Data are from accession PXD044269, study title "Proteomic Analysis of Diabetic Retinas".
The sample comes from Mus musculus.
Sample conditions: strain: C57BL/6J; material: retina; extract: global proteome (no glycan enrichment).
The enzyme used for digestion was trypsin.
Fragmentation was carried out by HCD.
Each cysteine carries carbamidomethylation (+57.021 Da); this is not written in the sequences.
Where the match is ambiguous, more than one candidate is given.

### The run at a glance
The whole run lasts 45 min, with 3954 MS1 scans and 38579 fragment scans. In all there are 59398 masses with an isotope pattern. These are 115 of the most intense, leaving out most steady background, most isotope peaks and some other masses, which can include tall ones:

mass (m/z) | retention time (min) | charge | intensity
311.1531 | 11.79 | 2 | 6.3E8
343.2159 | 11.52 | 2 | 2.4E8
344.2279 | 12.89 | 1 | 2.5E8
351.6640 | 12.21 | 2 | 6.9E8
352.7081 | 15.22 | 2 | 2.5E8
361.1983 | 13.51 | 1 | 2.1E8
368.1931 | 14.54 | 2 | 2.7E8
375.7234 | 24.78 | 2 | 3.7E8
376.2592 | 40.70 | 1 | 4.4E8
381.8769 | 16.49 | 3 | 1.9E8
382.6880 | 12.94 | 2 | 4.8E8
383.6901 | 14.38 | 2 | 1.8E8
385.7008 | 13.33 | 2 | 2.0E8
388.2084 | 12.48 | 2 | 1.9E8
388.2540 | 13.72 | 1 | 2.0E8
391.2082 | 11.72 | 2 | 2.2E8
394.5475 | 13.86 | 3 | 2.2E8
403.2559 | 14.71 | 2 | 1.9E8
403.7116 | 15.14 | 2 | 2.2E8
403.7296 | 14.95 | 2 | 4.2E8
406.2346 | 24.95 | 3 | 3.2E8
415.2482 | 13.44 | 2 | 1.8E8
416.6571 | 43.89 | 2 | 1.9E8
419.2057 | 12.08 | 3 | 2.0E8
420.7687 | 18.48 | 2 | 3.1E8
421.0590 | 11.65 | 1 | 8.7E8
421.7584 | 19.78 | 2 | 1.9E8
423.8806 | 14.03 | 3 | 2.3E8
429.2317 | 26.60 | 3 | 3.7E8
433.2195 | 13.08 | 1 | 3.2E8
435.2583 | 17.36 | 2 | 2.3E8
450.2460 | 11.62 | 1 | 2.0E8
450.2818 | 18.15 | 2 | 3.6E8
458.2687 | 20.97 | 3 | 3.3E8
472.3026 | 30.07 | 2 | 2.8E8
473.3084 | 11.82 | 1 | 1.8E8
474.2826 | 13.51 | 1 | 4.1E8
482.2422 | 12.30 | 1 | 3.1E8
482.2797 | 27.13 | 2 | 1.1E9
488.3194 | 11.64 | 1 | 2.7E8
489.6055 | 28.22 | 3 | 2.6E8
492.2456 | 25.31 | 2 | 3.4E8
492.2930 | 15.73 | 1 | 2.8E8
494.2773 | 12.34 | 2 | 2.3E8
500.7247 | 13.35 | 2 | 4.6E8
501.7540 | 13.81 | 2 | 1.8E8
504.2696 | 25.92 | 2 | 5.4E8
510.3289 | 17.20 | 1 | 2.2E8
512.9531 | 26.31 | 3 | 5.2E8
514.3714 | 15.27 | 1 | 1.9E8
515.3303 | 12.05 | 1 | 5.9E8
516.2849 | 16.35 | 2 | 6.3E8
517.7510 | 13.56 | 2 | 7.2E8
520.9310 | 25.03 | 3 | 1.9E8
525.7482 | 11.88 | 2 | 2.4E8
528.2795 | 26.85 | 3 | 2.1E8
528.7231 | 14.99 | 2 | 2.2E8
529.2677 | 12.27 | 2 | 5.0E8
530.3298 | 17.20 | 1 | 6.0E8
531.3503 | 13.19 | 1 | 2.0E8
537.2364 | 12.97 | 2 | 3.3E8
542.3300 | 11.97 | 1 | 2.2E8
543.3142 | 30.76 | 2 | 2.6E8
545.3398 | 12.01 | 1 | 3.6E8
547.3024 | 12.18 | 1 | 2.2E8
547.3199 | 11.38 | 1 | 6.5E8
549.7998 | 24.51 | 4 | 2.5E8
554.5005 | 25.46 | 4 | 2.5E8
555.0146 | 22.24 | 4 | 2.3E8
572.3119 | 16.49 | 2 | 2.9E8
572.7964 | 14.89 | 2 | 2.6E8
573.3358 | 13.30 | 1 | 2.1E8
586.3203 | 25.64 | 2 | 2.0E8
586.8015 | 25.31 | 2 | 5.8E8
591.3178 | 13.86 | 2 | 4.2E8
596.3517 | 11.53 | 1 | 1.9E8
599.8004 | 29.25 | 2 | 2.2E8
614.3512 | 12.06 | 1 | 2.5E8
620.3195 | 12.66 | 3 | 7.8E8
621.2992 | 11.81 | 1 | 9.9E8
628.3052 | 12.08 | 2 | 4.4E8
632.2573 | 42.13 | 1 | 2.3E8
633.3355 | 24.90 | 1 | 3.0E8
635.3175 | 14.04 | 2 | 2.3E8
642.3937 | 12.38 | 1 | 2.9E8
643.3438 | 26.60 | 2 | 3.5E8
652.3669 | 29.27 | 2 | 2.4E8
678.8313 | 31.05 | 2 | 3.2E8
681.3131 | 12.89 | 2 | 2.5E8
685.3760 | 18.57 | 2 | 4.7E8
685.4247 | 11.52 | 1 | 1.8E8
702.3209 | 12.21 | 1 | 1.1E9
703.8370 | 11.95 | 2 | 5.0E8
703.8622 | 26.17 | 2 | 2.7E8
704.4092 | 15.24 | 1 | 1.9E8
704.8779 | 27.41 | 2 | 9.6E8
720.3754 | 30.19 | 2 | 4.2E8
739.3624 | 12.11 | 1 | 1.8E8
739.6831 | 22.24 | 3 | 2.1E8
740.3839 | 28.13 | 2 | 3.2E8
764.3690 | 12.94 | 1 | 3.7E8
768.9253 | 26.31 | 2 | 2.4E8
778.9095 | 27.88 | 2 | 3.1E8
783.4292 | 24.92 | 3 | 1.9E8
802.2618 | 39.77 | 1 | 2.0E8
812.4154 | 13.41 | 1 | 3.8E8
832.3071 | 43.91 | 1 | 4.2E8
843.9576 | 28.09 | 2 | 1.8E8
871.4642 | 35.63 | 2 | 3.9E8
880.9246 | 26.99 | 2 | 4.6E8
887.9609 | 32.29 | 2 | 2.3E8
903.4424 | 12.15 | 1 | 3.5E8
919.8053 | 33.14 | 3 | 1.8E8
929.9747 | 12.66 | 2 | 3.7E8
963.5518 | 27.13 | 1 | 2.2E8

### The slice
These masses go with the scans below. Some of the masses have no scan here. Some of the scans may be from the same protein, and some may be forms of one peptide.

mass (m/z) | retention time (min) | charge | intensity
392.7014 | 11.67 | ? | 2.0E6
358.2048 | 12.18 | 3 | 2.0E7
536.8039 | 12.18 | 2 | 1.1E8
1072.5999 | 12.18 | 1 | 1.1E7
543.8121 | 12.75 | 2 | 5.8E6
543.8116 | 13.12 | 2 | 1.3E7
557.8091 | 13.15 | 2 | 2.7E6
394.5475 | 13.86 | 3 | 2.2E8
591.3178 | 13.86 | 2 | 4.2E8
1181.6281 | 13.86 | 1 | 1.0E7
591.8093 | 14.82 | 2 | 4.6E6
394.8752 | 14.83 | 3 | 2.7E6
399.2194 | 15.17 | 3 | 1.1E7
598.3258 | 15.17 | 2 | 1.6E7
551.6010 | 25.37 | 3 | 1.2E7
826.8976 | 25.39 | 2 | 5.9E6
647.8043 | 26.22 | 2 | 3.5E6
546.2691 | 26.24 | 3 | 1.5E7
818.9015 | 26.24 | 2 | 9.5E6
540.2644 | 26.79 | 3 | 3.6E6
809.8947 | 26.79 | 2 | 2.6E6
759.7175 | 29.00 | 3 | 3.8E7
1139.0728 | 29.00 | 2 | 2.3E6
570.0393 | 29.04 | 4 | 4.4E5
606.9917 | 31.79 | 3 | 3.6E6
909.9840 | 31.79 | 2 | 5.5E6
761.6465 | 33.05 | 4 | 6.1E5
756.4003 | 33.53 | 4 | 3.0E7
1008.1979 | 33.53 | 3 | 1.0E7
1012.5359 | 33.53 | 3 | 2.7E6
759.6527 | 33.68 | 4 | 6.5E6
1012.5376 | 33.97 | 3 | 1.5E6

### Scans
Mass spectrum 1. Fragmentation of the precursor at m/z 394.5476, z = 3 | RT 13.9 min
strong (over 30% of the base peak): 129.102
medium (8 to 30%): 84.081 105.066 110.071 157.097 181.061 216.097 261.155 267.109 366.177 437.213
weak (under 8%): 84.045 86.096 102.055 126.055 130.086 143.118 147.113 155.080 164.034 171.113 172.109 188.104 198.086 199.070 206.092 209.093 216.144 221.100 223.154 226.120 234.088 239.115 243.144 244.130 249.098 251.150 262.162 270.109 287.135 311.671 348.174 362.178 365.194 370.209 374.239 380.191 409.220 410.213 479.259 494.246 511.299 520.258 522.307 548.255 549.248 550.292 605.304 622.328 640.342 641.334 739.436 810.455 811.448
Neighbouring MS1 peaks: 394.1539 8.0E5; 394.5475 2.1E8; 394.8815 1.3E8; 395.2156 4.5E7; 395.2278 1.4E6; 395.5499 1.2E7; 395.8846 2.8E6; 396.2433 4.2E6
Putative peptide: GVSQAVEHINK, 0.99
Peak identities:
| m/z | ion |
|---|---|
| 84.045 | imm E-H2O |
| 84.081 | imm K-NH3 |
| 86.096 | imm L/I |
| 102.055 | imm E |
| 110.071 | imm H |
| 129.102 | a2 |
| 130.086 | y1-NH3 |
| 143.118 | int(AV-CO) |
| 147.113 | y1 |
| 157.097 | b2 |
| 171.113 | int(AV) |
| 188.104 | int(SQ-CO) |
| 198.086 | int(SQ-H2O) |
| 216.097 | int(SQ) |
| 223.154 | int(HI-CO) |
| 226.120 | b3-H2O |
| 239.115 | int(EH-CO) |
| 243.144 | y2-H2O |
| 244.130 | b3 |
| 249.098 | int(EH-H2O) |
| 251.150 | int(HI) |
| 261.155 | y2 |
| 267.109 | int(EH) |
| 287.135 | int(SQA) |
| 311.671 | y5-H2O^2+ |
| 365.194 | int(HIN) |
| 366.177 | int(VEH) |
| 370.209 | y6^2+ |
| 374.239 | y3 |
| 380.191 | int(EHI) |
| 437.213 | int(AVEH) |
| 479.259 | int(VEHI) |
| 511.299 | y4 |
| 622.328 | y5-H2O |
| 640.342 | y5 |

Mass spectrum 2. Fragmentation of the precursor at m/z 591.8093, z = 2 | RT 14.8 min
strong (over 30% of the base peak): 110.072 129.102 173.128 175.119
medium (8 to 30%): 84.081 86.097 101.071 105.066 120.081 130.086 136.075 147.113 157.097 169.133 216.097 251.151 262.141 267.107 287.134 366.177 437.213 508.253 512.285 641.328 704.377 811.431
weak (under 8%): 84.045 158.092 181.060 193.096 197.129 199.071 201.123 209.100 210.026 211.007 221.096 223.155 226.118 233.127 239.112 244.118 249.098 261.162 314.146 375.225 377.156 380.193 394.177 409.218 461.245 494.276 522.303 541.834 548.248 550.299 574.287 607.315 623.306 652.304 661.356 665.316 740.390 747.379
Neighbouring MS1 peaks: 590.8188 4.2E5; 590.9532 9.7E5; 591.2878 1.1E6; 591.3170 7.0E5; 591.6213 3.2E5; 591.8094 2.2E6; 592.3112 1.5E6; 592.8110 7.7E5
Relative to scan 1, the neutral mass is about 0.98 Da heavier. The peaks in common include that scan's b2 and y1. Moved by the same mass: scan 1's y2 to 262.141, y3 to 375.225, y4 to 512.285, y5 to 641.328.
Putative peptide: GVSQAVEHIN(+0.98)K, 0.99
Peak identities:
| m/z | ion |
|---|---|
| 84.045 | imm E-H2O |
| 84.081 | imm K-NH3 |
| 86.097 | imm L/I |
| 101.071 | imm Q |
| 110.072 | imm H |
| 129.102 | a2 |
| 130.086 | y1-NH3 |
| 147.113 | y1 |
| 157.097 | b2 |
| 226.118 | b3-H2O |
| 262.141 | y2 |
| 287.134 | int(SQA) |
| 366.177 | int(VEH) |
| 375.225 | y3 |
| 380.193 | int(EHI) |
| 437.213 | int(AVEH) |
| 461.245 | b9^2+ |
| 494.276 | y4-H2O |
| 512.285 | y4 |
| 641.328 | y5 |
| 740.390 | y6 |
| 811.431 | y7 |

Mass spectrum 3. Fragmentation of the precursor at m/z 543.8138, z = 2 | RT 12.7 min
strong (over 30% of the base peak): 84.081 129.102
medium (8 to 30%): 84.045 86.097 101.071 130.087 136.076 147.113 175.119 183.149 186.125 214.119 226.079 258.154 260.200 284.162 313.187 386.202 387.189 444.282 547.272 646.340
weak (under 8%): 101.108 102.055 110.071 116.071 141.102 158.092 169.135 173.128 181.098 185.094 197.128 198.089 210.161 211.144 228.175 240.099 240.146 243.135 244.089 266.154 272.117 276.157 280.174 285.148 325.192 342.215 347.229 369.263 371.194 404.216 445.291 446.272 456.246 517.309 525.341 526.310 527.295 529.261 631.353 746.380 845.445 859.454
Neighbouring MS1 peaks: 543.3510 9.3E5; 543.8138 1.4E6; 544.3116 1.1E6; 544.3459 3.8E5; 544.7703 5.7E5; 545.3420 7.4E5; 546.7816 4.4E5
Putative peptide: KVNVVE(+14.02)QEK, 0.90
Peak identities:
| m/z | ion |
|---|---|
| 84.045 | imm E-H2O |
| 84.081 | imm K-NH3 |
| 101.071 | imm Q |
| 101.108 | a1 |
| 102.055 | imm E |
| 129.102 | y1-H2O |
| 130.087 | y1-NH3 |
| 147.113 | y1 |
| 210.161 | b2-H2O |
| 211.144 | b2-NH3 |
| 228.175 | b2 |
| 276.157 | y2 |
| 325.192 | b3-NH3 |
| 342.215 | b3 |
| 386.202 | y3-H2O |
| 387.189 | y3-NH3 |
| 404.216 | y3 |
| 529.261 | y4-H2O |
| 547.272 | y4 |
| 646.340 | y5 |
| 859.454 | y7 |

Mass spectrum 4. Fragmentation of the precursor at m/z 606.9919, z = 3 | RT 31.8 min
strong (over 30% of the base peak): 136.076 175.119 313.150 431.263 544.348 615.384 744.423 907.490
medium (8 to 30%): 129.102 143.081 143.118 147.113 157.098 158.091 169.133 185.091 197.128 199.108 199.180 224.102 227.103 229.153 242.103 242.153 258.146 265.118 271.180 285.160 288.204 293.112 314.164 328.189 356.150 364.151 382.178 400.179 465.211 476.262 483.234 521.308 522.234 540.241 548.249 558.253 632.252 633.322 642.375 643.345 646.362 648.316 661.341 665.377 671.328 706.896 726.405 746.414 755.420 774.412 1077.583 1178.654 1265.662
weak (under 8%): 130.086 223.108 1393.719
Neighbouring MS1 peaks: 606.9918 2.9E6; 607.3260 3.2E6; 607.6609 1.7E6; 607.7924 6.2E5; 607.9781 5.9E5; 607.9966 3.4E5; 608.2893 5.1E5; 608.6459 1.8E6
Putative peptide: AAVPSGASTGIYEALE(+14.02)LR, 0.90
Peak identities:
| m/z | ion |
|---|---|
| 136.076 | imm Y |
| 143.081 | b2 |
| 157.098 | int(PS-CO) |
| 158.091 | y1-NH3 |
| 169.133 | int(VP-CO) |
| 175.119 | y1 |
| 185.091 | int(PS) |
| 197.128 | int(VP) |
| 242.153 | b3 |
| 265.118 | int(YE-CO) |
| 271.180 | y2-NH3 |
| 288.204 | y2 |
| 293.112 | int(YE) |
| 313.150 | int(PSGA) |
| 328.189 | int(ALE(+14.02)) |
| 364.151 | int(YEA) |
| 431.263 | y3 |
| 544.348 | y4 |
| 615.384 | y5 |
| 726.405 | y6-H2O |
| 744.423 | y6 |
| 907.490 | y7 |
| 1077.583 | y9 |
| 1178.654 | y10 |
| 1265.662 | y11 |
| 1393.719 | y13 |

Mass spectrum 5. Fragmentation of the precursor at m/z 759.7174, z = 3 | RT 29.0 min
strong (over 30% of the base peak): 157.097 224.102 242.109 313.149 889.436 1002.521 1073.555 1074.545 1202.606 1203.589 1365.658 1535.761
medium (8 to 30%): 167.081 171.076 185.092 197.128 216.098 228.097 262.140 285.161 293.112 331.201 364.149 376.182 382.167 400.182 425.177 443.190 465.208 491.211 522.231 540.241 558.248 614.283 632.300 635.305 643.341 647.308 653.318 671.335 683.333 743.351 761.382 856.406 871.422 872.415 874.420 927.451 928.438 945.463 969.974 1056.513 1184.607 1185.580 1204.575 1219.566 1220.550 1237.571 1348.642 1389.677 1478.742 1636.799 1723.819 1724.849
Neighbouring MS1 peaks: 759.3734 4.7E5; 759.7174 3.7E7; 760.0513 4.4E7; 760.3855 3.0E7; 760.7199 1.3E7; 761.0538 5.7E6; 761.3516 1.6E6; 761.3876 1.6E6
Relative to scan 4, this peptide measures about 458.18 Da heavier. Moved by the same mass: scan 4's y3 to 889.436 (y7 here), y4 to 1002.521 (y8 here), y5 to 1073.555 (y9 here), y6 to 1202.606 (y10 here), y7 to 1365.658 (y11 here).
Putative peptide: AAVPSGASTGIYEALELRDNDK, 0.99
Peak identities:
| m/z | ion |
|---|---|
| 157.097 | int(PS-CO) |
| 167.081 | int(PS-H2O) |
| 185.092 | int(PS) |
| 197.128 | int(VP) |
| 216.098 | int(SGA) |
| 262.140 | y2 |
| 293.112 | int(YE) |
| 313.149 | int(PSGA) |
| 364.149 | int(YEA) |
| 376.182 | y3 |
| 400.182 | int(PSGAS) |
| 491.211 | y4 |
| 647.308 | y5 |
| 683.333 | y11^2+ |
| 871.422 | y7-H2O |
| 872.415 | y7-NH3 |
| 889.436 | y7 |
| 969.974 | y18^2+ |
| 1002.521 | y8 |
| 1056.513 | y9-NH3 |
| 1073.555 | y9 |
| 1185.580 | y10-NH3 |
| 1202.606 | y10 |
| 1204.575 | b13 |
| 1348.642 | y11-NH3 |
| 1365.658 | y11 |
| 1478.742 | y12 |
| 1535.761 | y13 |
| 1636.799 | y14 |
| 1723.819 | y15 |

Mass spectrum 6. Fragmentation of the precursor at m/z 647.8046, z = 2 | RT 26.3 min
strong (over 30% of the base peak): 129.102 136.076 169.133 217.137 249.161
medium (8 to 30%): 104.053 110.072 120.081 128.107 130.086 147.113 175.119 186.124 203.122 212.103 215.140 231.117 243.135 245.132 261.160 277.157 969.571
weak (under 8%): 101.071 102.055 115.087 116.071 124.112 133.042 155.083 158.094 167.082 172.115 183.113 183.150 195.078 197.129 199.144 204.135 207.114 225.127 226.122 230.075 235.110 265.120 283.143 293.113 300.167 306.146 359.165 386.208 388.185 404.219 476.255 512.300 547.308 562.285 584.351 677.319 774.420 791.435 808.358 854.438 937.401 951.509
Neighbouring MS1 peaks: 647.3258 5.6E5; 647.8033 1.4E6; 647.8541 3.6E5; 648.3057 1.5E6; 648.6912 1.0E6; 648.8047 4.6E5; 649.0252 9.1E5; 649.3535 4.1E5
Putative peptide: LMIEMDGTE(+14.02)NK, 0.90
Peak identities:
| m/z | ion |
|---|---|
| 102.055 | imm E |
| 104.053 | imm M |
| 129.102 | y1-H2O |
| 130.086 | y1-NH3 |
| 147.113 | y1 |
| 217.137 | a2 |
| 245.132 | b2 |
| 261.160 | y2 |
| 386.208 | y3-H2O |
| 404.219 | y3 |
| 562.285 | y5 |
| 677.319 | y6 |
| 808.358 | y7 |
| 937.401 | y8 |

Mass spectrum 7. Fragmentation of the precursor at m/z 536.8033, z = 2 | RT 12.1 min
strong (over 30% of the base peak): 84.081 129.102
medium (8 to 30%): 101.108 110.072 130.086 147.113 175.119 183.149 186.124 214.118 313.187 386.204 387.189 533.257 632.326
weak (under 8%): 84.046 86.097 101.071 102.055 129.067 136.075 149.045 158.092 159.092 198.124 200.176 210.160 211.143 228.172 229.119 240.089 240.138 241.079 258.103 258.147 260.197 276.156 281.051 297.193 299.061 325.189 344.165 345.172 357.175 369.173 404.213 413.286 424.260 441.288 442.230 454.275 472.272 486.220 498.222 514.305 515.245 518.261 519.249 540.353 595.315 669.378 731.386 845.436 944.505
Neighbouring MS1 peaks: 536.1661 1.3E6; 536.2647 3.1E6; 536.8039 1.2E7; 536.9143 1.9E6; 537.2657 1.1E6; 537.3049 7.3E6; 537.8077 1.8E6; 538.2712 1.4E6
Against scan 3, the neutral mass is about 14.02 Da lighter. Shared peaks include that scan's b2, y1, y2 and y3. Shifted by that mass: that scan's y4 to 533.257, y5 to 632.326, y7 to 845.436.
Putative peptide: KVNVVEQEK, 0.99
Peak identities:
| m/z | ion |
|---|---|
| 84.081 | imm K-NH3 |
| 101.071 | imm Q |
| 101.108 | a1 |
| 102.055 | imm E |
| 129.102 | y1-H2O |
| 130.086 | y1-NH3 |
| 147.113 | y1 |
| 200.176 | a2 |
| 210.160 | b2-H2O |
| 211.143 | b2-NH3 |
| 228.172 | b2 |
| 258.147 | y2-H2O |
| 276.156 | y2 |
| 313.187 | int(VNV) |
| 325.189 | b3-NH3 |
| 357.175 | int(VEQ) |
| 386.204 | y3-H2O |
| 387.189 | y3-NH3 |
| 404.213 | y3 |
| 413.286 | a4 |
| 424.260 | b4-NH3 |
| 441.288 | b4 |
| 442.230 | int(NVVE) |
| 486.220 | int(VEQE) |
| 515.245 | y4-H2O |
| 533.257 | y4 |
| 540.353 | b5 |
| 632.326 | y5 |
| 731.386 | y6 |
| 845.436 | y7 |
| 944.505 | y8 |

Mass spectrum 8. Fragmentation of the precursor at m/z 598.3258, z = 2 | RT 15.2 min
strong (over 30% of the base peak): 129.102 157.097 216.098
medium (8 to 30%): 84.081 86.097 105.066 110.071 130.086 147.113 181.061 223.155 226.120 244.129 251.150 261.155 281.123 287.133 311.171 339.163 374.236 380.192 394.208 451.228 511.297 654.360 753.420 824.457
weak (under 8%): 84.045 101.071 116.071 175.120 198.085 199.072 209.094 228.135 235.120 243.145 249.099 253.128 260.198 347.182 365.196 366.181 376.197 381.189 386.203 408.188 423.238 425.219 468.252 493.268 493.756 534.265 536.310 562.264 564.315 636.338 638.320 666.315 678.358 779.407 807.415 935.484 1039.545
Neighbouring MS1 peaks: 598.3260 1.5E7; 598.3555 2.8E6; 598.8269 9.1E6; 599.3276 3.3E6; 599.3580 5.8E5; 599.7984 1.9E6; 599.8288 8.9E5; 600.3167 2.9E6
Compared with scan 1, the neutral mass is about 14.02 Da heavier. Recurring here: scan 1's b2, b3, y1, y2, y3 and y4. Shifted by that mass: scan 1's y5 to 654.360.
Putative peptide: GVSQAVE(+14.02)HINK, 0.90
Peak identities:
| m/z | ion |
|---|---|
| 84.045 | imm Q-NH3 |
| 84.081 | imm K-NH3 |
| 86.097 | imm L/I |
| 101.071 | imm Q |
| 110.071 | imm H |
| 129.102 | a2 |
| 130.086 | y1-NH3 |
| 147.113 | y1 |
| 157.097 | b2 |
| 198.085 | int(SQ-H2O) |
| 216.098 | int(SQ) |
| 223.155 | int(HI-CO) |
| 226.120 | b3-H2O |
| 228.135 | int(IN) |
| 243.145 | y2-H2O |
| 244.129 | b3 |
| 251.150 | int(HI) |
| 253.128 | int(E(+14.02)H-CO) |
| 261.155 | y2 |
| 281.123 | int(E(+14.02)H) |
| 287.133 | int(SQA) |
| 374.236 | y3 |
| 376.197 | int(E(+14.02)HI-H2O) |
| 380.192 | int(VE(+14.02)H) |
| 386.203 | int(VSQA) |
| 394.208 | int(E(+14.02)HI) |
| 425.219 | b5-H2O |
| 451.228 | int(AVE(+14.02)H) |
| 468.252 | b9^2+ |
| 511.297 | y4 |
| 636.338 | y5-H2O |
| 654.360 | y5 |
| 753.420 | y6 |
| 824.457 | y7 |
| 935.484 | b9 |
| 1039.545 | y9 |

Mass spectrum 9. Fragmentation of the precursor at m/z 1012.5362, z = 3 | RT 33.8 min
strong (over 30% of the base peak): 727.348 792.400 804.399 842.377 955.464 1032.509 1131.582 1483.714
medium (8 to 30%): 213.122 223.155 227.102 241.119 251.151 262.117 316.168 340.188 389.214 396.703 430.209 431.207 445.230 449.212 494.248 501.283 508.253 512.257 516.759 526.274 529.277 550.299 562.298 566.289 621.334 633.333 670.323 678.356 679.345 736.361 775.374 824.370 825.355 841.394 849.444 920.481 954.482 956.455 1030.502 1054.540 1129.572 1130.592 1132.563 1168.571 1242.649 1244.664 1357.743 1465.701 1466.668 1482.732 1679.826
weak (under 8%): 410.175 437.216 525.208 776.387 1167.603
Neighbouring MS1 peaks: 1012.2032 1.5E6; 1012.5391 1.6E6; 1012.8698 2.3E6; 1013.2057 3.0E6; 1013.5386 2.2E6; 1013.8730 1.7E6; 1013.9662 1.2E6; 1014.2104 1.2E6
Putative peptide: HIADLAGNPE(+14.02)VILPVPAFNVINGGSHAGNK, 0.90
Peak identities:
| m/z | ion |
|---|---|
| 213.122 | int(PE(+14.02)-CO) |
| 223.155 | a2 |
| 241.119 | int(PE(+14.02)) |
| 251.151 | b2 |
| 262.117 | int(FN) |
| 316.168 | int(PAF) |
| 340.188 | int(PE(+14.02)V) |
| 389.214 | y4 |
| 396.703 | b8^2+ |
| 430.209 | int(PAFN) |
| 437.216 | b4 |
| 445.230 | b9^2+ |
| 508.253 | b10-NH3^2+ |
| 516.759 | b10^2+ |
| 526.274 | y5 |
| 529.277 | int(PAFNV) |
| 550.299 | b5 |
| 566.289 | b11^2+ |
| 621.334 | b6 |
| 670.323 | y7 |
| 678.356 | b7 |
| 727.348 | y8 |
| 775.374 | b8-NH3 |
| 792.400 | b8 |
| 824.370 | y9-NH3 |
| 841.394 | y9 |
| 954.482 | y10 |
| 1032.509 | b10 |
| 1131.582 | b11 |
| 1167.603 | y12 |
| 1244.664 | b12 |
| 1357.743 | b13 |
| 1465.701 | y15-NH3 |
| 1482.732 | y15 |

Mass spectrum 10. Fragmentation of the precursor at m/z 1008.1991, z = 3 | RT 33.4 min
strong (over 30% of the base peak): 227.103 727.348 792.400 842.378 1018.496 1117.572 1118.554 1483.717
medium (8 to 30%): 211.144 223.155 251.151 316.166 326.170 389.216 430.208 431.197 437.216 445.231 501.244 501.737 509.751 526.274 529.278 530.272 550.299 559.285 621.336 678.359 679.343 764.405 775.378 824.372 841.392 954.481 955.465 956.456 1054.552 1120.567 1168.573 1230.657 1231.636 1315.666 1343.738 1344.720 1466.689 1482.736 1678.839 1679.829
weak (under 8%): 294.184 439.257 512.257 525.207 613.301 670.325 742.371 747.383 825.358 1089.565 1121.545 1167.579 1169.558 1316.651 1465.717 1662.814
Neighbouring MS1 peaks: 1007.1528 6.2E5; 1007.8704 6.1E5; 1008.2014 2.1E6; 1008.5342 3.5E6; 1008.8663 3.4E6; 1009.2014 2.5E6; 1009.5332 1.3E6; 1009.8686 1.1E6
Compared with scan 9, the neutral mass is about 13.01 Da lighter. Shared peaks include that scan's b6, b7, b8, b9^2+, y4, y5, y7 and y8.
Putative peptide: HIADLAGNPEVILPVPAFNVIN(+0.98)GGSHAGNK, 0.90; or HIADLAGNPEVILPVPAFN(+0.98)VINGGSHAGNK, 0.10
The site of the modification is ambiguous.
Peak identities under the best match:
| m/z | ion |
|---|---|
| 211.144 | int(LP) |
| 223.155 | a2 |
| 227.103 | int(PE) |
| 251.151 | b2 |
| 294.184 | int(PVP) |
| 316.166 | int(PAF) |
| 326.170 | int(PEV) |
| 389.216 | y4 |
| 430.208 | int(PAFN) |
| 437.216 | b4 |
| 439.257 | int(PEVI) |
| 445.231 | b9^2+ |
| 501.244 | b10-NH3^2+ |
| 509.751 | b10^2+ |
| 526.274 | y5 |
| 529.278 | int(PAFNV) |
| 550.299 | b5 |
| 559.285 | b11^2+ |
| 613.301 | y6 |
| 621.336 | b6 |
| 670.325 | y7 |
| 678.359 | b7 |
| 727.348 | y8 |
| 742.371 | y15^2+ |
| 764.405 | a8 |
| 775.378 | b8-NH3 |
| 792.400 | b8 |
| 824.372 | y9-H2O |
| 825.358 | y9-NH3 |
| 842.378 | y9 |
| 955.465 | y10 |
| 1018.496 | b10 |
| 1089.565 | a11 |
| 1117.572 | b11 |
| 1168.573 | y12 |
| 1230.657 | b12 |
| 1343.738 | b13 |
| 1465.717 | y15-H2O |
| 1466.689 | y15-NH3 |
| 1483.717 | y15 |
| 1662.814 | y17-NH3 |

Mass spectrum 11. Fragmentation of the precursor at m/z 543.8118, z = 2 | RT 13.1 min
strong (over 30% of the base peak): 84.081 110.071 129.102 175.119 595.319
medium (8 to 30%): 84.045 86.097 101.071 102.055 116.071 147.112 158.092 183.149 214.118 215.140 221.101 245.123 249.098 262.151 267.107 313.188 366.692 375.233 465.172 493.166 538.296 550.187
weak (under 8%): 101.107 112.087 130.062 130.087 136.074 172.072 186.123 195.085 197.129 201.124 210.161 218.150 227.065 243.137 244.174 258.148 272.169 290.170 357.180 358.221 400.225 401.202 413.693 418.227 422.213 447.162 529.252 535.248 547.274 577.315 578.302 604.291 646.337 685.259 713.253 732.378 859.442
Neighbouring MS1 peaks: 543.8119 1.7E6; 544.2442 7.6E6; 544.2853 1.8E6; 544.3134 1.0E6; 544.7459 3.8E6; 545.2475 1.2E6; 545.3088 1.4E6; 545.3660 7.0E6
Putative peptide: KVNVVEQE(+14.02)K, 0.40; or other, 0.60
Peak identities:
| m/z | ion |
|---|---|
| 84.045 | imm E-H2O |
| 84.081 | imm K-NH3 |
| 101.071 | imm Q |
| 101.107 | a1 |
| 102.055 | imm E |
| 129.102 | y1-H2O |
| 130.087 | y1-NH3 |
| 147.112 | y1 |
| 210.161 | b2-H2O |
| 290.170 | y2 |
| 401.202 | y3-NH3 |
| 418.227 | y3 |
| 547.274 | y4 |
| 646.337 | y5 |
| 859.442 | y7 |

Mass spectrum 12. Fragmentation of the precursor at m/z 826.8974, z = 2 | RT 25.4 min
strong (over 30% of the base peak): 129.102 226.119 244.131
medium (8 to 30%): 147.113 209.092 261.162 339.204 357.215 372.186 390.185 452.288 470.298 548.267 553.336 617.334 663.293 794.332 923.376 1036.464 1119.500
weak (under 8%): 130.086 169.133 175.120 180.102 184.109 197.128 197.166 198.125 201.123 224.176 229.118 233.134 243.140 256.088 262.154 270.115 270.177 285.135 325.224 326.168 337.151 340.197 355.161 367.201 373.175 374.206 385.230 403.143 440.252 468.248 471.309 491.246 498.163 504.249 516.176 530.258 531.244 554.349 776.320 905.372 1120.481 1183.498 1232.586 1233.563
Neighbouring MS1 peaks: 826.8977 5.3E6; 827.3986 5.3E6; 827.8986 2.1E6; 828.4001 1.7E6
Putative peptide: IDKLM(+15.99)IEMDGTENK, 0.99
Peak identities:
| m/z | ion |
|---|---|
| 129.102 | y1-H2O |
| 130.086 | y1-NH3 |
| 147.113 | y1 |
| 201.123 | a2 |
| 229.118 | b2 |
| 244.131 | y2-NH3 |
| 339.204 | b3-H2O |
| 357.215 | b3 |
| 372.186 | y3-H2O |
| 373.175 | y3-NH3 |
| 403.143 | int(DGTE) |
| 452.288 | b4-H2O |
| 470.298 | b4 |
| 491.246 | y4 |
| 504.249 | int(DKLM(+15.99)) |
| 530.258 | y5-H2O |
| 531.244 | y5-NH3 |
| 548.267 | y5 |
| 553.336 | b5-CH4SO |
| 617.334 | b5 |
| 663.293 | y6 |
| 776.320 | y7-H2O |
| 794.332 | y7 |
| 905.372 | y8-H2O |
| 923.376 | y8 |
| 1036.464 | y9 |
| 1119.500 | y10-CH4SO |
| 1183.498 | y10 |
| 1232.586 | y11-CH4SO |

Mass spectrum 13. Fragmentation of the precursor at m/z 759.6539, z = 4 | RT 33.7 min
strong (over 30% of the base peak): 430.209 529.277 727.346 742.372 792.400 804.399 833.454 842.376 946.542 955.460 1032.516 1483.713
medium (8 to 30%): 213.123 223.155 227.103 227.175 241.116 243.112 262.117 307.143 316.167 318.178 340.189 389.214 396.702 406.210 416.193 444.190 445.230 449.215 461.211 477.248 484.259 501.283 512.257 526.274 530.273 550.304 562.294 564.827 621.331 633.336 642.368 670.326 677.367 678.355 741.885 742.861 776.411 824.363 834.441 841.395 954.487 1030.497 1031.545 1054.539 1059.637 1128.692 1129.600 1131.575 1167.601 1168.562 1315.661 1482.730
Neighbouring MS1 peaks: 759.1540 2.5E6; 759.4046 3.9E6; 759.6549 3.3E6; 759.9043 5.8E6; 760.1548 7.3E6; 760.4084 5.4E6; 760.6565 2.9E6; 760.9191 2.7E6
Same neutral mass as scan 9, in a different charge state and at about the same time. The peaks in common include that scan's y4, y5, y7, y8, y9, y10, y12 and y15.
Putative peptide: HIADLAGNPE(+14.02)VILPVPAFNVINGGSHAGNK, 0.90
Peak identities:
| m/z | ion |
|---|---|
| 223.155 | a2 |
| 316.167 | int(PAF) |
| 318.178 | y3 |
| 340.189 | int(PE(+14.02)V) |
| 389.214 | y4 |
| 396.702 | b8^2+ |
| 430.209 | int(PAFN) |
| 445.230 | b9^2+ |
| 526.274 | y5 |
| 529.277 | int(PAFNV) |
| 550.304 | b5 |
| 621.331 | b6 |
| 670.326 | y7 |
| 678.355 | b7 |
| 727.346 | y8 |
| 741.885 | y15^2+ |
| 792.400 | b8 |
| 824.363 | y9-NH3 |
| 841.395 | y9 |
| 954.487 | y10 |
| 1032.516 | b10 |
| 1131.575 | b11 |
| 1167.601 | y12 |
| 1482.730 | y15 |

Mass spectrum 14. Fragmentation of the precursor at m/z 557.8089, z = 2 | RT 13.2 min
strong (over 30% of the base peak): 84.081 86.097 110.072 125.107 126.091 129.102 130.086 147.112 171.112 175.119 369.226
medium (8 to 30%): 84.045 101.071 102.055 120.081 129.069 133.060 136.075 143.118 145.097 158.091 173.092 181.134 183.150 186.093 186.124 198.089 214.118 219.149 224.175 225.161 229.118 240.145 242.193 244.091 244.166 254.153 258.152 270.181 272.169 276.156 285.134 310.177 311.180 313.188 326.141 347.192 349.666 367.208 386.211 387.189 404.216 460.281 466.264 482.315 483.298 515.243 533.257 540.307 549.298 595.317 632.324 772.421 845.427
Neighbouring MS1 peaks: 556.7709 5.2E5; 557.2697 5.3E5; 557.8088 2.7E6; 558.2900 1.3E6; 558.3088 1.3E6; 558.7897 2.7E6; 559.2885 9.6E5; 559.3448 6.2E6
Compared with scan 7, the neutral mass is about 42.01 Da heavier. Shared peaks include scan 7's y1, y2, y3, y4, y5 and y7. Shifted by that mass: scan 7's b2 to 270.181, b4 to 483.298.
Putative peptide: (+42.01)-KVNVVEQEK, 0.85; or other, 0.15
Peak identities:
| m/z | ion |
|---|---|
| 84.045 | imm E-H2O |
| 84.081 | imm K-NH3 |
| 101.071 | imm Q |
| 102.055 | imm E |
| 129.102 | y1-H2O |
| 130.086 | y1-NH3 |
| 143.118 | a1 |
| 147.112 | y1 |
| 171.112 | b1 |
| 270.181 | b2 |
| 276.156 | y2 |
| 313.188 | int(VNV) |
| 387.189 | y3-NH3 |
| 404.216 | y3 |
| 466.264 | b4-NH3 |
| 483.298 | b4 |
| 515.243 | y4-H2O |
| 533.257 | y4 |
| 549.298 | parent-NH3^2+ |
| 632.324 | y5 |
| 845.427 | y7 |

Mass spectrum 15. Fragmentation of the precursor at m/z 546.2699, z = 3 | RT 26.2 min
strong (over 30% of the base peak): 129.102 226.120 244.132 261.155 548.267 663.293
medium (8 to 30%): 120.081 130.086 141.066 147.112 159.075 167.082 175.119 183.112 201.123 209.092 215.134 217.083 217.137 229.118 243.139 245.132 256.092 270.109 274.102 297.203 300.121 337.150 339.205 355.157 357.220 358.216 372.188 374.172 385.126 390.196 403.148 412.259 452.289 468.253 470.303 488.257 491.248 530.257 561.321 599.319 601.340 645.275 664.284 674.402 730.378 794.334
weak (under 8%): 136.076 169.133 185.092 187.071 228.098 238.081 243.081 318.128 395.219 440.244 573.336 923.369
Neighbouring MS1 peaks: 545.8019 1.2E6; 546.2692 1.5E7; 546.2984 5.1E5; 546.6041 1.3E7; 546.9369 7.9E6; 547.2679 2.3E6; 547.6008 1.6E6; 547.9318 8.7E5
Against scan 12, this peptide measures about 15.99 Da lighter. Shared peaks include that scan's b3, b4, y1, y4, y5, y6, y7 and y8. Moved by the same mass: scan 12's b5 to 601.340.
Putative peptide: IDKLMIEMDGTENK, 0.99
Peak identities:
| m/z | ion |
|---|---|
| 129.102 | y1-H2O |
| 130.086 | y1-NH3 |
| 141.066 | int(GT-H2O) |
| 147.112 | y1 |
| 159.075 | int(GT) |
| 201.123 | a2 |
| 217.137 | int(LM-CO) |
| 229.118 | b2 |
| 244.132 | y2-NH3 |
| 245.132 | int(LM) |
| 256.092 | int(DGT-H2O) |
| 261.155 | y2 |
| 274.102 | int(DGT) |
| 339.205 | b3-H2O |
| 357.220 | b3 |
| 358.216 | int(LMI) |
| 372.188 | y3-H2O |
| 374.172 | int(MIE) |
| 390.196 | y3 |
| 403.148 | int(DGTE) |
| 452.289 | b4-H2O |
| 470.303 | b4 |
| 488.257 | int(DKLM) |
| 491.248 | y4 |
| 530.257 | y5-H2O |
| 548.267 | y5 |
| 601.340 | b5 |
| 645.275 | y6-H2O |
| 663.293 | y6 |
| 794.334 | y7 |
| 923.369 | y8 |

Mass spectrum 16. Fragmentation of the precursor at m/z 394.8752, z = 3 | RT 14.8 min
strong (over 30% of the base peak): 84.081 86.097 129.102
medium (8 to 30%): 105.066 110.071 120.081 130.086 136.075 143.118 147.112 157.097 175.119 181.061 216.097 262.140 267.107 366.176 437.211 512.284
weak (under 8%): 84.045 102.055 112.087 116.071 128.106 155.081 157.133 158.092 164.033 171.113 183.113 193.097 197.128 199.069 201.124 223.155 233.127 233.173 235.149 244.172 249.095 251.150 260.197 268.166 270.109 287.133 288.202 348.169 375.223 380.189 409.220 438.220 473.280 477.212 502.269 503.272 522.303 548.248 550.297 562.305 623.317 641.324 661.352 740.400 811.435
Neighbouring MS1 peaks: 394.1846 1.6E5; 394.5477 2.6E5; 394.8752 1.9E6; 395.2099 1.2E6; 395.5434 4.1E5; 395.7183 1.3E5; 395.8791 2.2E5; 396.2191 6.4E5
Same neutral mass as scan 2, in a different charge state and at about the same time. Recurring here: that scan's b2, y1, y2, y3, y4, y5, y6 and y7.
Putative peptide: GVSQAVEHIN(+0.98)K, 0.99
Peak identities:
| m/z | ion |
|---|---|
| 84.045 | imm E-H2O |
| 84.081 | imm K-NH3 |
| 86.097 | imm L/I |
| 102.055 | imm E |
| 110.071 | imm H |
| 129.102 | a2 |
| 130.086 | y1-NH3 |
| 143.118 | int(AV-CO) |
| 147.112 | y1 |
| 157.097 | b2 |
| 171.113 | int(AV) |
| 216.097 | int(SQ) |
| 223.155 | int(HI-CO) |
| 251.150 | int(HI) |
| 262.140 | y2 |
| 267.107 | int(EH) |
| 287.133 | int(SQA) |
| 348.169 | int(VEH-H2O) |
| 366.176 | int(VEH) |
| 375.223 | y3 |
| 512.284 | y4 |
| 623.317 | y5-H2O |
| 641.324 | y5 |
| 740.400 | y6 |
| 811.435 | y7 |

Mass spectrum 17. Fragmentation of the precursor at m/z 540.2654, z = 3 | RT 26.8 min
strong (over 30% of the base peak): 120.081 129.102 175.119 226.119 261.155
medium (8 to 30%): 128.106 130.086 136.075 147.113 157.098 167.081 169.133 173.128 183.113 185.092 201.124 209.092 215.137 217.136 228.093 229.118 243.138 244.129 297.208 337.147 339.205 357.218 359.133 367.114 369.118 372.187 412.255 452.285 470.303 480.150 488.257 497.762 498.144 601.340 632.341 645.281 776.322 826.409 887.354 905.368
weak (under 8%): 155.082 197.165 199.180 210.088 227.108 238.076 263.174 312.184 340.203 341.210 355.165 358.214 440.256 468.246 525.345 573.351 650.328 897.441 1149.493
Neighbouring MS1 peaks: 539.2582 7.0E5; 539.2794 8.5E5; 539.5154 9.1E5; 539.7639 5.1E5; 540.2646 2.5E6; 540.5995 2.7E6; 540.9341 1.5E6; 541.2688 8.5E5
Putative peptide: IDKLMIEMDGTE(-18.01)NK, 0.45; or IDKLMIEMD(-18.01)GTENK, 0.30; or IDKLMIEMDGT(-18.01)ENK, 0.15
The site of the modification is ambiguous.
Peak identities under the best match:
| m/z | ion |
|---|---|
| 129.102 | y1-H2O |
| 130.086 | y1-NH3 |
| 147.113 | y1 |
| 201.124 | a2 |
| 229.118 | b2 |
| 244.129 | y2-NH3 |
| 261.155 | y2 |
| 339.205 | b3-H2O |
| 355.165 | y3-NH3 |
| 357.218 | b3 |
| 358.214 | int(LMI) |
| 372.187 | y3 |
| 452.285 | b4-H2O |
| 470.303 | b4 |
| 488.257 | int(DKLM) |
| 601.340 | b5 |
| 645.281 | y6 |
| 776.322 | y7 |
| 887.354 | y8-H2O |
| 905.368 | y8 |
| 1149.493 | y10 |

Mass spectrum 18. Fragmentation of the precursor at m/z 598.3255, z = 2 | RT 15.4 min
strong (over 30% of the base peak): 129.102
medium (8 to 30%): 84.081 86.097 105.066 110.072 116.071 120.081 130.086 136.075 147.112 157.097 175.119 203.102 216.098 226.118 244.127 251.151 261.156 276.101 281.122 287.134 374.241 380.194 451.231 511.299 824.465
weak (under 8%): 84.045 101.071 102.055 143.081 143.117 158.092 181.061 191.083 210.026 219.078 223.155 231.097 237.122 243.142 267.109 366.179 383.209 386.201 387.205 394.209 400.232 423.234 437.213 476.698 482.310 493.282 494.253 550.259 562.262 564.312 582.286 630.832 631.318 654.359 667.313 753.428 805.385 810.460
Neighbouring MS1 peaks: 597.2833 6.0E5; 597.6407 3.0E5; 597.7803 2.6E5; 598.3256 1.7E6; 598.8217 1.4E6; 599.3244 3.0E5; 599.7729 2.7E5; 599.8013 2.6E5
The same precursor as scan 8 and at about the same time. Shared peaks include that scan's b3, y1, y2, y3, y4, y5, y6 and y7.
Putative peptide: GVSQAVE(+14.02)HINK, 0.90
Peak identities:
| m/z | ion |
|---|---|
| 84.045 | imm Q-NH3 |
| 84.081 | imm K-NH3 |
| 86.097 | imm L/I |
| 101.071 | imm Q |
| 110.072 | imm H |
| 129.102 | a2 |
| 130.086 | y1-NH3 |
| 147.112 | y1 |
| 157.097 | b2 |
| 216.098 | int(SQ) |
| 223.155 | int(HI-CO) |
| 226.118 | b3-H2O |
| 244.127 | b3 |
| 251.151 | int(HI) |
| 261.156 | y2 |
| 287.134 | int(SQA) |
| 374.241 | y3 |
| 380.194 | int(VE(+14.02)H) |
| 386.201 | int(VSQA) |
| 394.209 | int(E(+14.02)HI) |
| 451.231 | int(AVE(+14.02)H) |
| 511.299 | y4 |
| 654.359 | y5 |
| 753.428 | y6 |
| 805.385 | b8-NH3 |
| 824.465 | y7 |

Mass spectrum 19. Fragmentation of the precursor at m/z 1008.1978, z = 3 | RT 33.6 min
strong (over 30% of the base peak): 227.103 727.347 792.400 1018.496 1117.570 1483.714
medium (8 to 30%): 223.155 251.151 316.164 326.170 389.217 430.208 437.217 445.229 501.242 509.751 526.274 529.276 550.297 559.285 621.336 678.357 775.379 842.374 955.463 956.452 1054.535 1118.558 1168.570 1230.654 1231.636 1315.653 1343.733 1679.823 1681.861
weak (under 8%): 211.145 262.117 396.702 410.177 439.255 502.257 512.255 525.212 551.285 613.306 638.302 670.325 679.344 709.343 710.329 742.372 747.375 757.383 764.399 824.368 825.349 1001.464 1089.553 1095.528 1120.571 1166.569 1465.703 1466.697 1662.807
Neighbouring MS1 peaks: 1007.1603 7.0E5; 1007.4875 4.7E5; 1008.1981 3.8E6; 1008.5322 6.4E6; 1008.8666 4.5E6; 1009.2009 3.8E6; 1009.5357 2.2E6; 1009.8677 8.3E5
Same precursor as scan 10 and at about the same time. Recurring here: that scan's y6, y7, y8, y9, y10, y12, y15 and y15^2+.
Putative peptide: HIADLAGNPEVILPVPAFNVIN(+0.98)GGSHAGNK, 0.99
Peak identities:
| m/z | ion |
|---|---|
| 211.145 | int(LP) |
| 223.155 | a2 |
| 227.103 | int(PE) |
| 251.151 | b2 |
| 262.117 | int(FN) |
| 316.164 | int(PAF) |
| 326.170 | int(PEV) |
| 389.217 | y4 |
| 396.702 | b8^2+ |
| 430.208 | int(PAFN) |
| 437.217 | b4 |
| 439.255 | int(PEVI) |
| 445.229 | b9^2+ |
| 501.242 | b10-NH3^2+ |
| 509.751 | b10^2+ |
| 526.274 | y5 |
| 529.276 | int(PAFNV) |
| 550.297 | b5 |
| 559.285 | b11^2+ |
| 613.306 | y6 |
| 621.336 | b6 |
| 670.325 | y7 |
| 678.357 | b7 |
| 709.343 | y8-H2O |
| 710.329 | y8-NH3 |
| 727.347 | y8 |
| 742.372 | y15^2+ |
| 775.379 | b8-NH3 |
| 792.400 | b8 |
| 824.368 | y9-H2O |
| 825.349 | y9-NH3 |
| 842.374 | y9 |
| 955.463 | y10 |
| 1001.464 | b10-NH3 |
| 1018.496 | b10 |
| 1054.535 | y11 |
| 1117.570 | b11 |
| 1168.570 | y12 |
| 1230.654 | b12 |
| 1315.653 | y13 |
| 1343.733 | b13 |
| 1465.703 | y15-H2O |
| 1466.697 | y15-NH3 |
| 1483.714 | y15 |
| 1662.807 | y17-NH3 |

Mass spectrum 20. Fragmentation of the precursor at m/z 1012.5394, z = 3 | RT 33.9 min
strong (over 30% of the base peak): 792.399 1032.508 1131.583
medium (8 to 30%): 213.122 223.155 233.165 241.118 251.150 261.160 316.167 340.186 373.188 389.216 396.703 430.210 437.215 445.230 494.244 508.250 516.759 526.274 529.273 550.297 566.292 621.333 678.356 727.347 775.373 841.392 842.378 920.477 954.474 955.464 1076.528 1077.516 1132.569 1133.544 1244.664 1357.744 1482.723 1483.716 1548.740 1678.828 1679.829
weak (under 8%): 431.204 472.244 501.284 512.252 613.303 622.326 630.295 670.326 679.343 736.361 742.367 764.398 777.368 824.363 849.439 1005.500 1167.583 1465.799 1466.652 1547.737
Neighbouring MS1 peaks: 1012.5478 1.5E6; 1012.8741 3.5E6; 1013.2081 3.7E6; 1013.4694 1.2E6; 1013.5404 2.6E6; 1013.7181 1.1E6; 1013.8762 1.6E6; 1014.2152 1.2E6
Same precursor as scan 9 and at about the same time. Recurring here: that scan's b13, y4, y5, y7, y8, y9, y10 and y12.
Putative peptide: HIADLAGNPE(+14.02)VILPVPAFNVINGGSHAGNK, 0.90
Peak identities:
| m/z | ion |
|---|---|
| 213.122 | int(PE(+14.02)-CO) |
| 223.155 | a2 |
| 241.118 | int(PE(+14.02)) |
| 251.150 | b2 |
| 316.167 | int(PAF) |
| 340.186 | int(PE(+14.02)V) |
| 389.216 | y4 |
| 396.703 | b8^2+ |
| 430.210 | int(PAFN) |
| 437.215 | b4 |
| 445.230 | b9^2+ |
| 508.250 | b10-NH3^2+ |
| 516.759 | b10^2+ |
| 526.274 | y5 |
| 529.273 | int(PAFNV) |
| 550.297 | b5 |
| 566.292 | b11^2+ |
| 613.303 | y6 |
| 621.333 | b6 |
| 670.326 | y7 |
| 678.356 | b7 |
| 727.347 | y8 |
| 775.373 | b8-NH3 |
| 792.399 | b8 |
| 824.363 | y9-NH3 |
| 841.392 | y9 |
| 954.474 | y10 |
| 1032.508 | b10 |
| 1131.583 | b11 |
| 1167.583 | y12 |
| 1244.664 | b12 |
| 1357.744 | b13 |

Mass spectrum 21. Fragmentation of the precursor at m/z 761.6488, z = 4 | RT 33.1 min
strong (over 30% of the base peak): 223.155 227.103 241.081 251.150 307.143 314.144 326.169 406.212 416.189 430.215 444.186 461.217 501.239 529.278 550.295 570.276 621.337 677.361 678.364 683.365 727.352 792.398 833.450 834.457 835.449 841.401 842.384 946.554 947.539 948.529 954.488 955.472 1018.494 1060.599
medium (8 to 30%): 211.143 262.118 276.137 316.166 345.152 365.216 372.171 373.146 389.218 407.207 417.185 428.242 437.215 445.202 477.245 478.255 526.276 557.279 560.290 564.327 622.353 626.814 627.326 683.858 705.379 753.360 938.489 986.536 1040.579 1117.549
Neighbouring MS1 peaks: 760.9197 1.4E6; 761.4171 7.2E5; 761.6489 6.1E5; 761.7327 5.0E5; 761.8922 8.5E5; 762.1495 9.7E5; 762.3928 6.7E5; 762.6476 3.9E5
Putative peptide: HIADLAGNPEVILPVPAFNVINGGSHAGNK and a sodium ion in place of a proton (+21.982 Da), position not fixed by the fragments, 0.40; or other, 0.60
Peak identities:
| m/z | ion |
|---|---|
| 223.155 | a2 |
| 251.150 | b2 |
| 316.166 | int(PAF) |
| 389.218 | y4 |
| 437.215 | b4 |
| 526.276 | y5 |
| 529.278 | int(PAFNV) |
| 550.295 | b5 |
| 560.290 | y17^3+ |
| 570.276 | b11^2+ |
| 621.337 | b6 |
| 626.814 | b12^2+ |
| 678.364 | b7 |
| 683.365 | b13^2+ |
| 727.352 | y8 |
| 792.398 | b8 |
| 841.401 | y9 |
| 954.488 | y10 |

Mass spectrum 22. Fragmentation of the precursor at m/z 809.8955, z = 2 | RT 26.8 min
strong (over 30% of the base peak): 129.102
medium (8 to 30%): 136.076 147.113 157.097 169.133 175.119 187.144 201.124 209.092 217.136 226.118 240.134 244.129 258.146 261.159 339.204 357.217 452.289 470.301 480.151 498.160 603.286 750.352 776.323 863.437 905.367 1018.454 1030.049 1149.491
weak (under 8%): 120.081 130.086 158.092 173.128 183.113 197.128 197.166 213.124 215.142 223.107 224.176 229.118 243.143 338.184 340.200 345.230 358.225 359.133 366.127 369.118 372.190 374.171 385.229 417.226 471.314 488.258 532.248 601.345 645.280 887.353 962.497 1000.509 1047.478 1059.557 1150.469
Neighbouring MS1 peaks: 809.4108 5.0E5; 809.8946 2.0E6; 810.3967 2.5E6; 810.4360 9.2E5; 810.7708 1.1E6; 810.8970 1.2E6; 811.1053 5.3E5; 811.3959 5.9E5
Putative peptide: IDKLMIEMDGTE(-18.01)NK, 0.40; or IDKLMIEMD(-18.01)GTENK, 0.30; or IDKLMIEMDGT(-18.01)ENK, 0.15
The site of the modification is ambiguous.
Peak identities under the best match:
| m/z | ion |
|---|---|
| 129.102 | y1-H2O |
| 130.086 | y1-NH3 |
| 147.113 | y1 |
| 201.124 | a2 |
| 229.118 | b2 |
| 244.129 | y2-NH3 |
| 261.159 | y2 |
| 339.204 | b3-H2O |
| 357.217 | b3 |
| 372.190 | y3 |
| 452.289 | b4-H2O |
| 470.301 | b4 |
| 488.258 | int(DKLM) |
| 601.345 | b5 |
| 645.280 | y6 |
| 776.323 | y7 |
| 887.353 | y8-H2O |
| 905.367 | y8 |
| 1018.454 | y9 |
| 1149.491 | y10 |

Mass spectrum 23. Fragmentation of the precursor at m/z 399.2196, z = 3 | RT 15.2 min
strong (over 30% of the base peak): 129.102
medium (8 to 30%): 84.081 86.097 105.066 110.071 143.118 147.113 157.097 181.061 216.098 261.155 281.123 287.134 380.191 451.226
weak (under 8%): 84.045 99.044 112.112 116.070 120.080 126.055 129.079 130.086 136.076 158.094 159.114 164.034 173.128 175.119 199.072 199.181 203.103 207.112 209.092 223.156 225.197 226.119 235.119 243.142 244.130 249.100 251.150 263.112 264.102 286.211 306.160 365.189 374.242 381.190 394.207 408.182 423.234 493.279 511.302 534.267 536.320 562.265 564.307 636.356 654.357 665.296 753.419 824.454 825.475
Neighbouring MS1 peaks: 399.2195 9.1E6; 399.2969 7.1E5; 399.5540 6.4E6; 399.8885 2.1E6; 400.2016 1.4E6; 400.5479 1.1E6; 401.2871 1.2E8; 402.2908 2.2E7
Same neutral mass as scan 8, at another charge and at about the same time. Shared peaks include that scan's b3, y1, y2, y3, y4, y5, y6 and y7.
Putative peptide: GVSQAVE(+14.02)HINK, 0.90
Peak identities:
| m/z | ion |
|---|---|
| 84.045 | imm Q-NH3 |
| 84.081 | imm K-NH3 |
| 86.097 | imm L/I |
| 110.071 | imm H |
| 129.102 | a2 |
| 130.086 | y1-NH3 |
| 147.113 | y1 |
| 157.097 | b2 |
| 216.098 | int(SQ) |
| 223.156 | int(HI-CO) |
| 226.119 | b3-H2O |
| 244.130 | b3 |
| 251.150 | int(HI) |
| 261.155 | y2 |
| 263.112 | int(E(+14.02)H-H2O) |
| 281.123 | int(E(+14.02)H) |
| 287.134 | int(SQA) |
| 374.242 | y3 |
| 380.191 | int(VE(+14.02)H) |
| 394.207 | int(E(+14.02)HI) |
| 451.226 | int(AVE(+14.02)H) |
| 493.279 | int(VE(+14.02)HI) |
| 511.302 | y4 |
| 636.356 | y5-H2O |
| 654.357 | y5 |
| 753.419 | y6 |
| 824.454 | y7 |

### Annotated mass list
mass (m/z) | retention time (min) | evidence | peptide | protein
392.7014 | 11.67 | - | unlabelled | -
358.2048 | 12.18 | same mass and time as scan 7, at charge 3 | KVNVVEQEK | Eno1
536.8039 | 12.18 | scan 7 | KVNVVEQEK | Eno1
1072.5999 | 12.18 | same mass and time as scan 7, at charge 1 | KVNVVEQEK | Eno1
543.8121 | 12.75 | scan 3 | KVNVVE(+14.02)QEK | Eno1
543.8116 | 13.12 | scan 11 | KVNVVEQE(+14.02)K (only a guess) | Eno1, if the peptide is right
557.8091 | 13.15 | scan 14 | (+42.01)-KVNVVEQEK | Eno1
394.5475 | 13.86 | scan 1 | GVSQAVEHINK | Eno1
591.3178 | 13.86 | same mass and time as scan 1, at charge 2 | GVSQAVEHINK | Eno1
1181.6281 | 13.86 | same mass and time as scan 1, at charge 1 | GVSQAVEHINK | Eno1
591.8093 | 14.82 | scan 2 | GVSQAVEHIN(+0.98)K | Eno1
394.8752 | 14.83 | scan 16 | GVSQAVEHIN(+0.98)K | Eno1
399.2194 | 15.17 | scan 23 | GVSQAVE(+14.02)HINK | Eno1
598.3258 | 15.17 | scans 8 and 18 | GVSQAVE(+14.02)HINK | Eno1
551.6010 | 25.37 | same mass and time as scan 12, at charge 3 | IDKLM(+15.99)IEMDGTENK | Eno1
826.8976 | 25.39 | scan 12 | IDKLM(+15.99)IEMDGTENK | Eno1
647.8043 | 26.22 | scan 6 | LMIEMDGTE(+14.02)NK | Eno1
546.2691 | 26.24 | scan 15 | IDKLMIEMDGTENK | Eno1
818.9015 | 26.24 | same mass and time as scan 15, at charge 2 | IDKLMIEMDGTENK | Eno1
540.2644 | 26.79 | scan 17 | IDKLMIEMDGTE(-18.01)NK (site uncertain) | Eno1
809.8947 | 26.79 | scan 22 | IDKLMIEMDGTE(-18.01)NK (site uncertain) | Eno1
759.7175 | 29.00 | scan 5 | AAVPSGASTGIYEALELRDNDK | Eno1
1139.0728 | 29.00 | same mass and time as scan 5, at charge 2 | AAVPSGASTGIYEALELRDNDK | Eno1
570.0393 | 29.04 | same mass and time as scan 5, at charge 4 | AAVPSGASTGIYEALELRDNDK | Eno1
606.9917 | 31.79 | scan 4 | AAVPSGASTGIYEALE(+14.02)LR | Eno1 (or a close relative)
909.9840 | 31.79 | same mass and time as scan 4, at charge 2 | AAVPSGASTGIYEALE(+14.02)LR | Eno1 (or a close relative)
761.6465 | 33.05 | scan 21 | HIADLAGNPEVILPVPAFNVINGGSHAGNK and a sodium ion in place of a proton (+21.982 Da), position not fixed by the fragments (only a guess) | Eno1, if the peptide is right
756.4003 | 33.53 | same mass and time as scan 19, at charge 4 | HIADLAGNPEVILPVPAFNVIN(+0.98)GGSHAGNK | Eno1
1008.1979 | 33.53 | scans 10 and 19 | HIADLAGNPEVILPVPAFNVIN(+0.98)GGSHAGNK | Eno1
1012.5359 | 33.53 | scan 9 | HIADLAGNPE(+14.02)VILPVPAFNVINGGSHAGNK | Eno1
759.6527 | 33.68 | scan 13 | HIADLAGNPE(+14.02)VILPVPAFNVINGGSHAGNK | Eno1
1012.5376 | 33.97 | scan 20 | HIADLAGNPE(+14.02)VILPVPAFNVINGGSHAGNK | Eno1

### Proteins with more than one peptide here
- Scans 1, 2, 3, 4, 5, 6, 7, 8, 9, 10, 12, 13, 14, 15, 16, 17, 18, 19, 20, 22 and 23: 7 peptides of Alpha-enolase (Eno1, P17182). These scans cover residues 33-54, 61-71, 81-103 and 133-162 of its 434 residues. 1 of the peptides could also come from a close relative. Scans 11 and 21 may belong here too.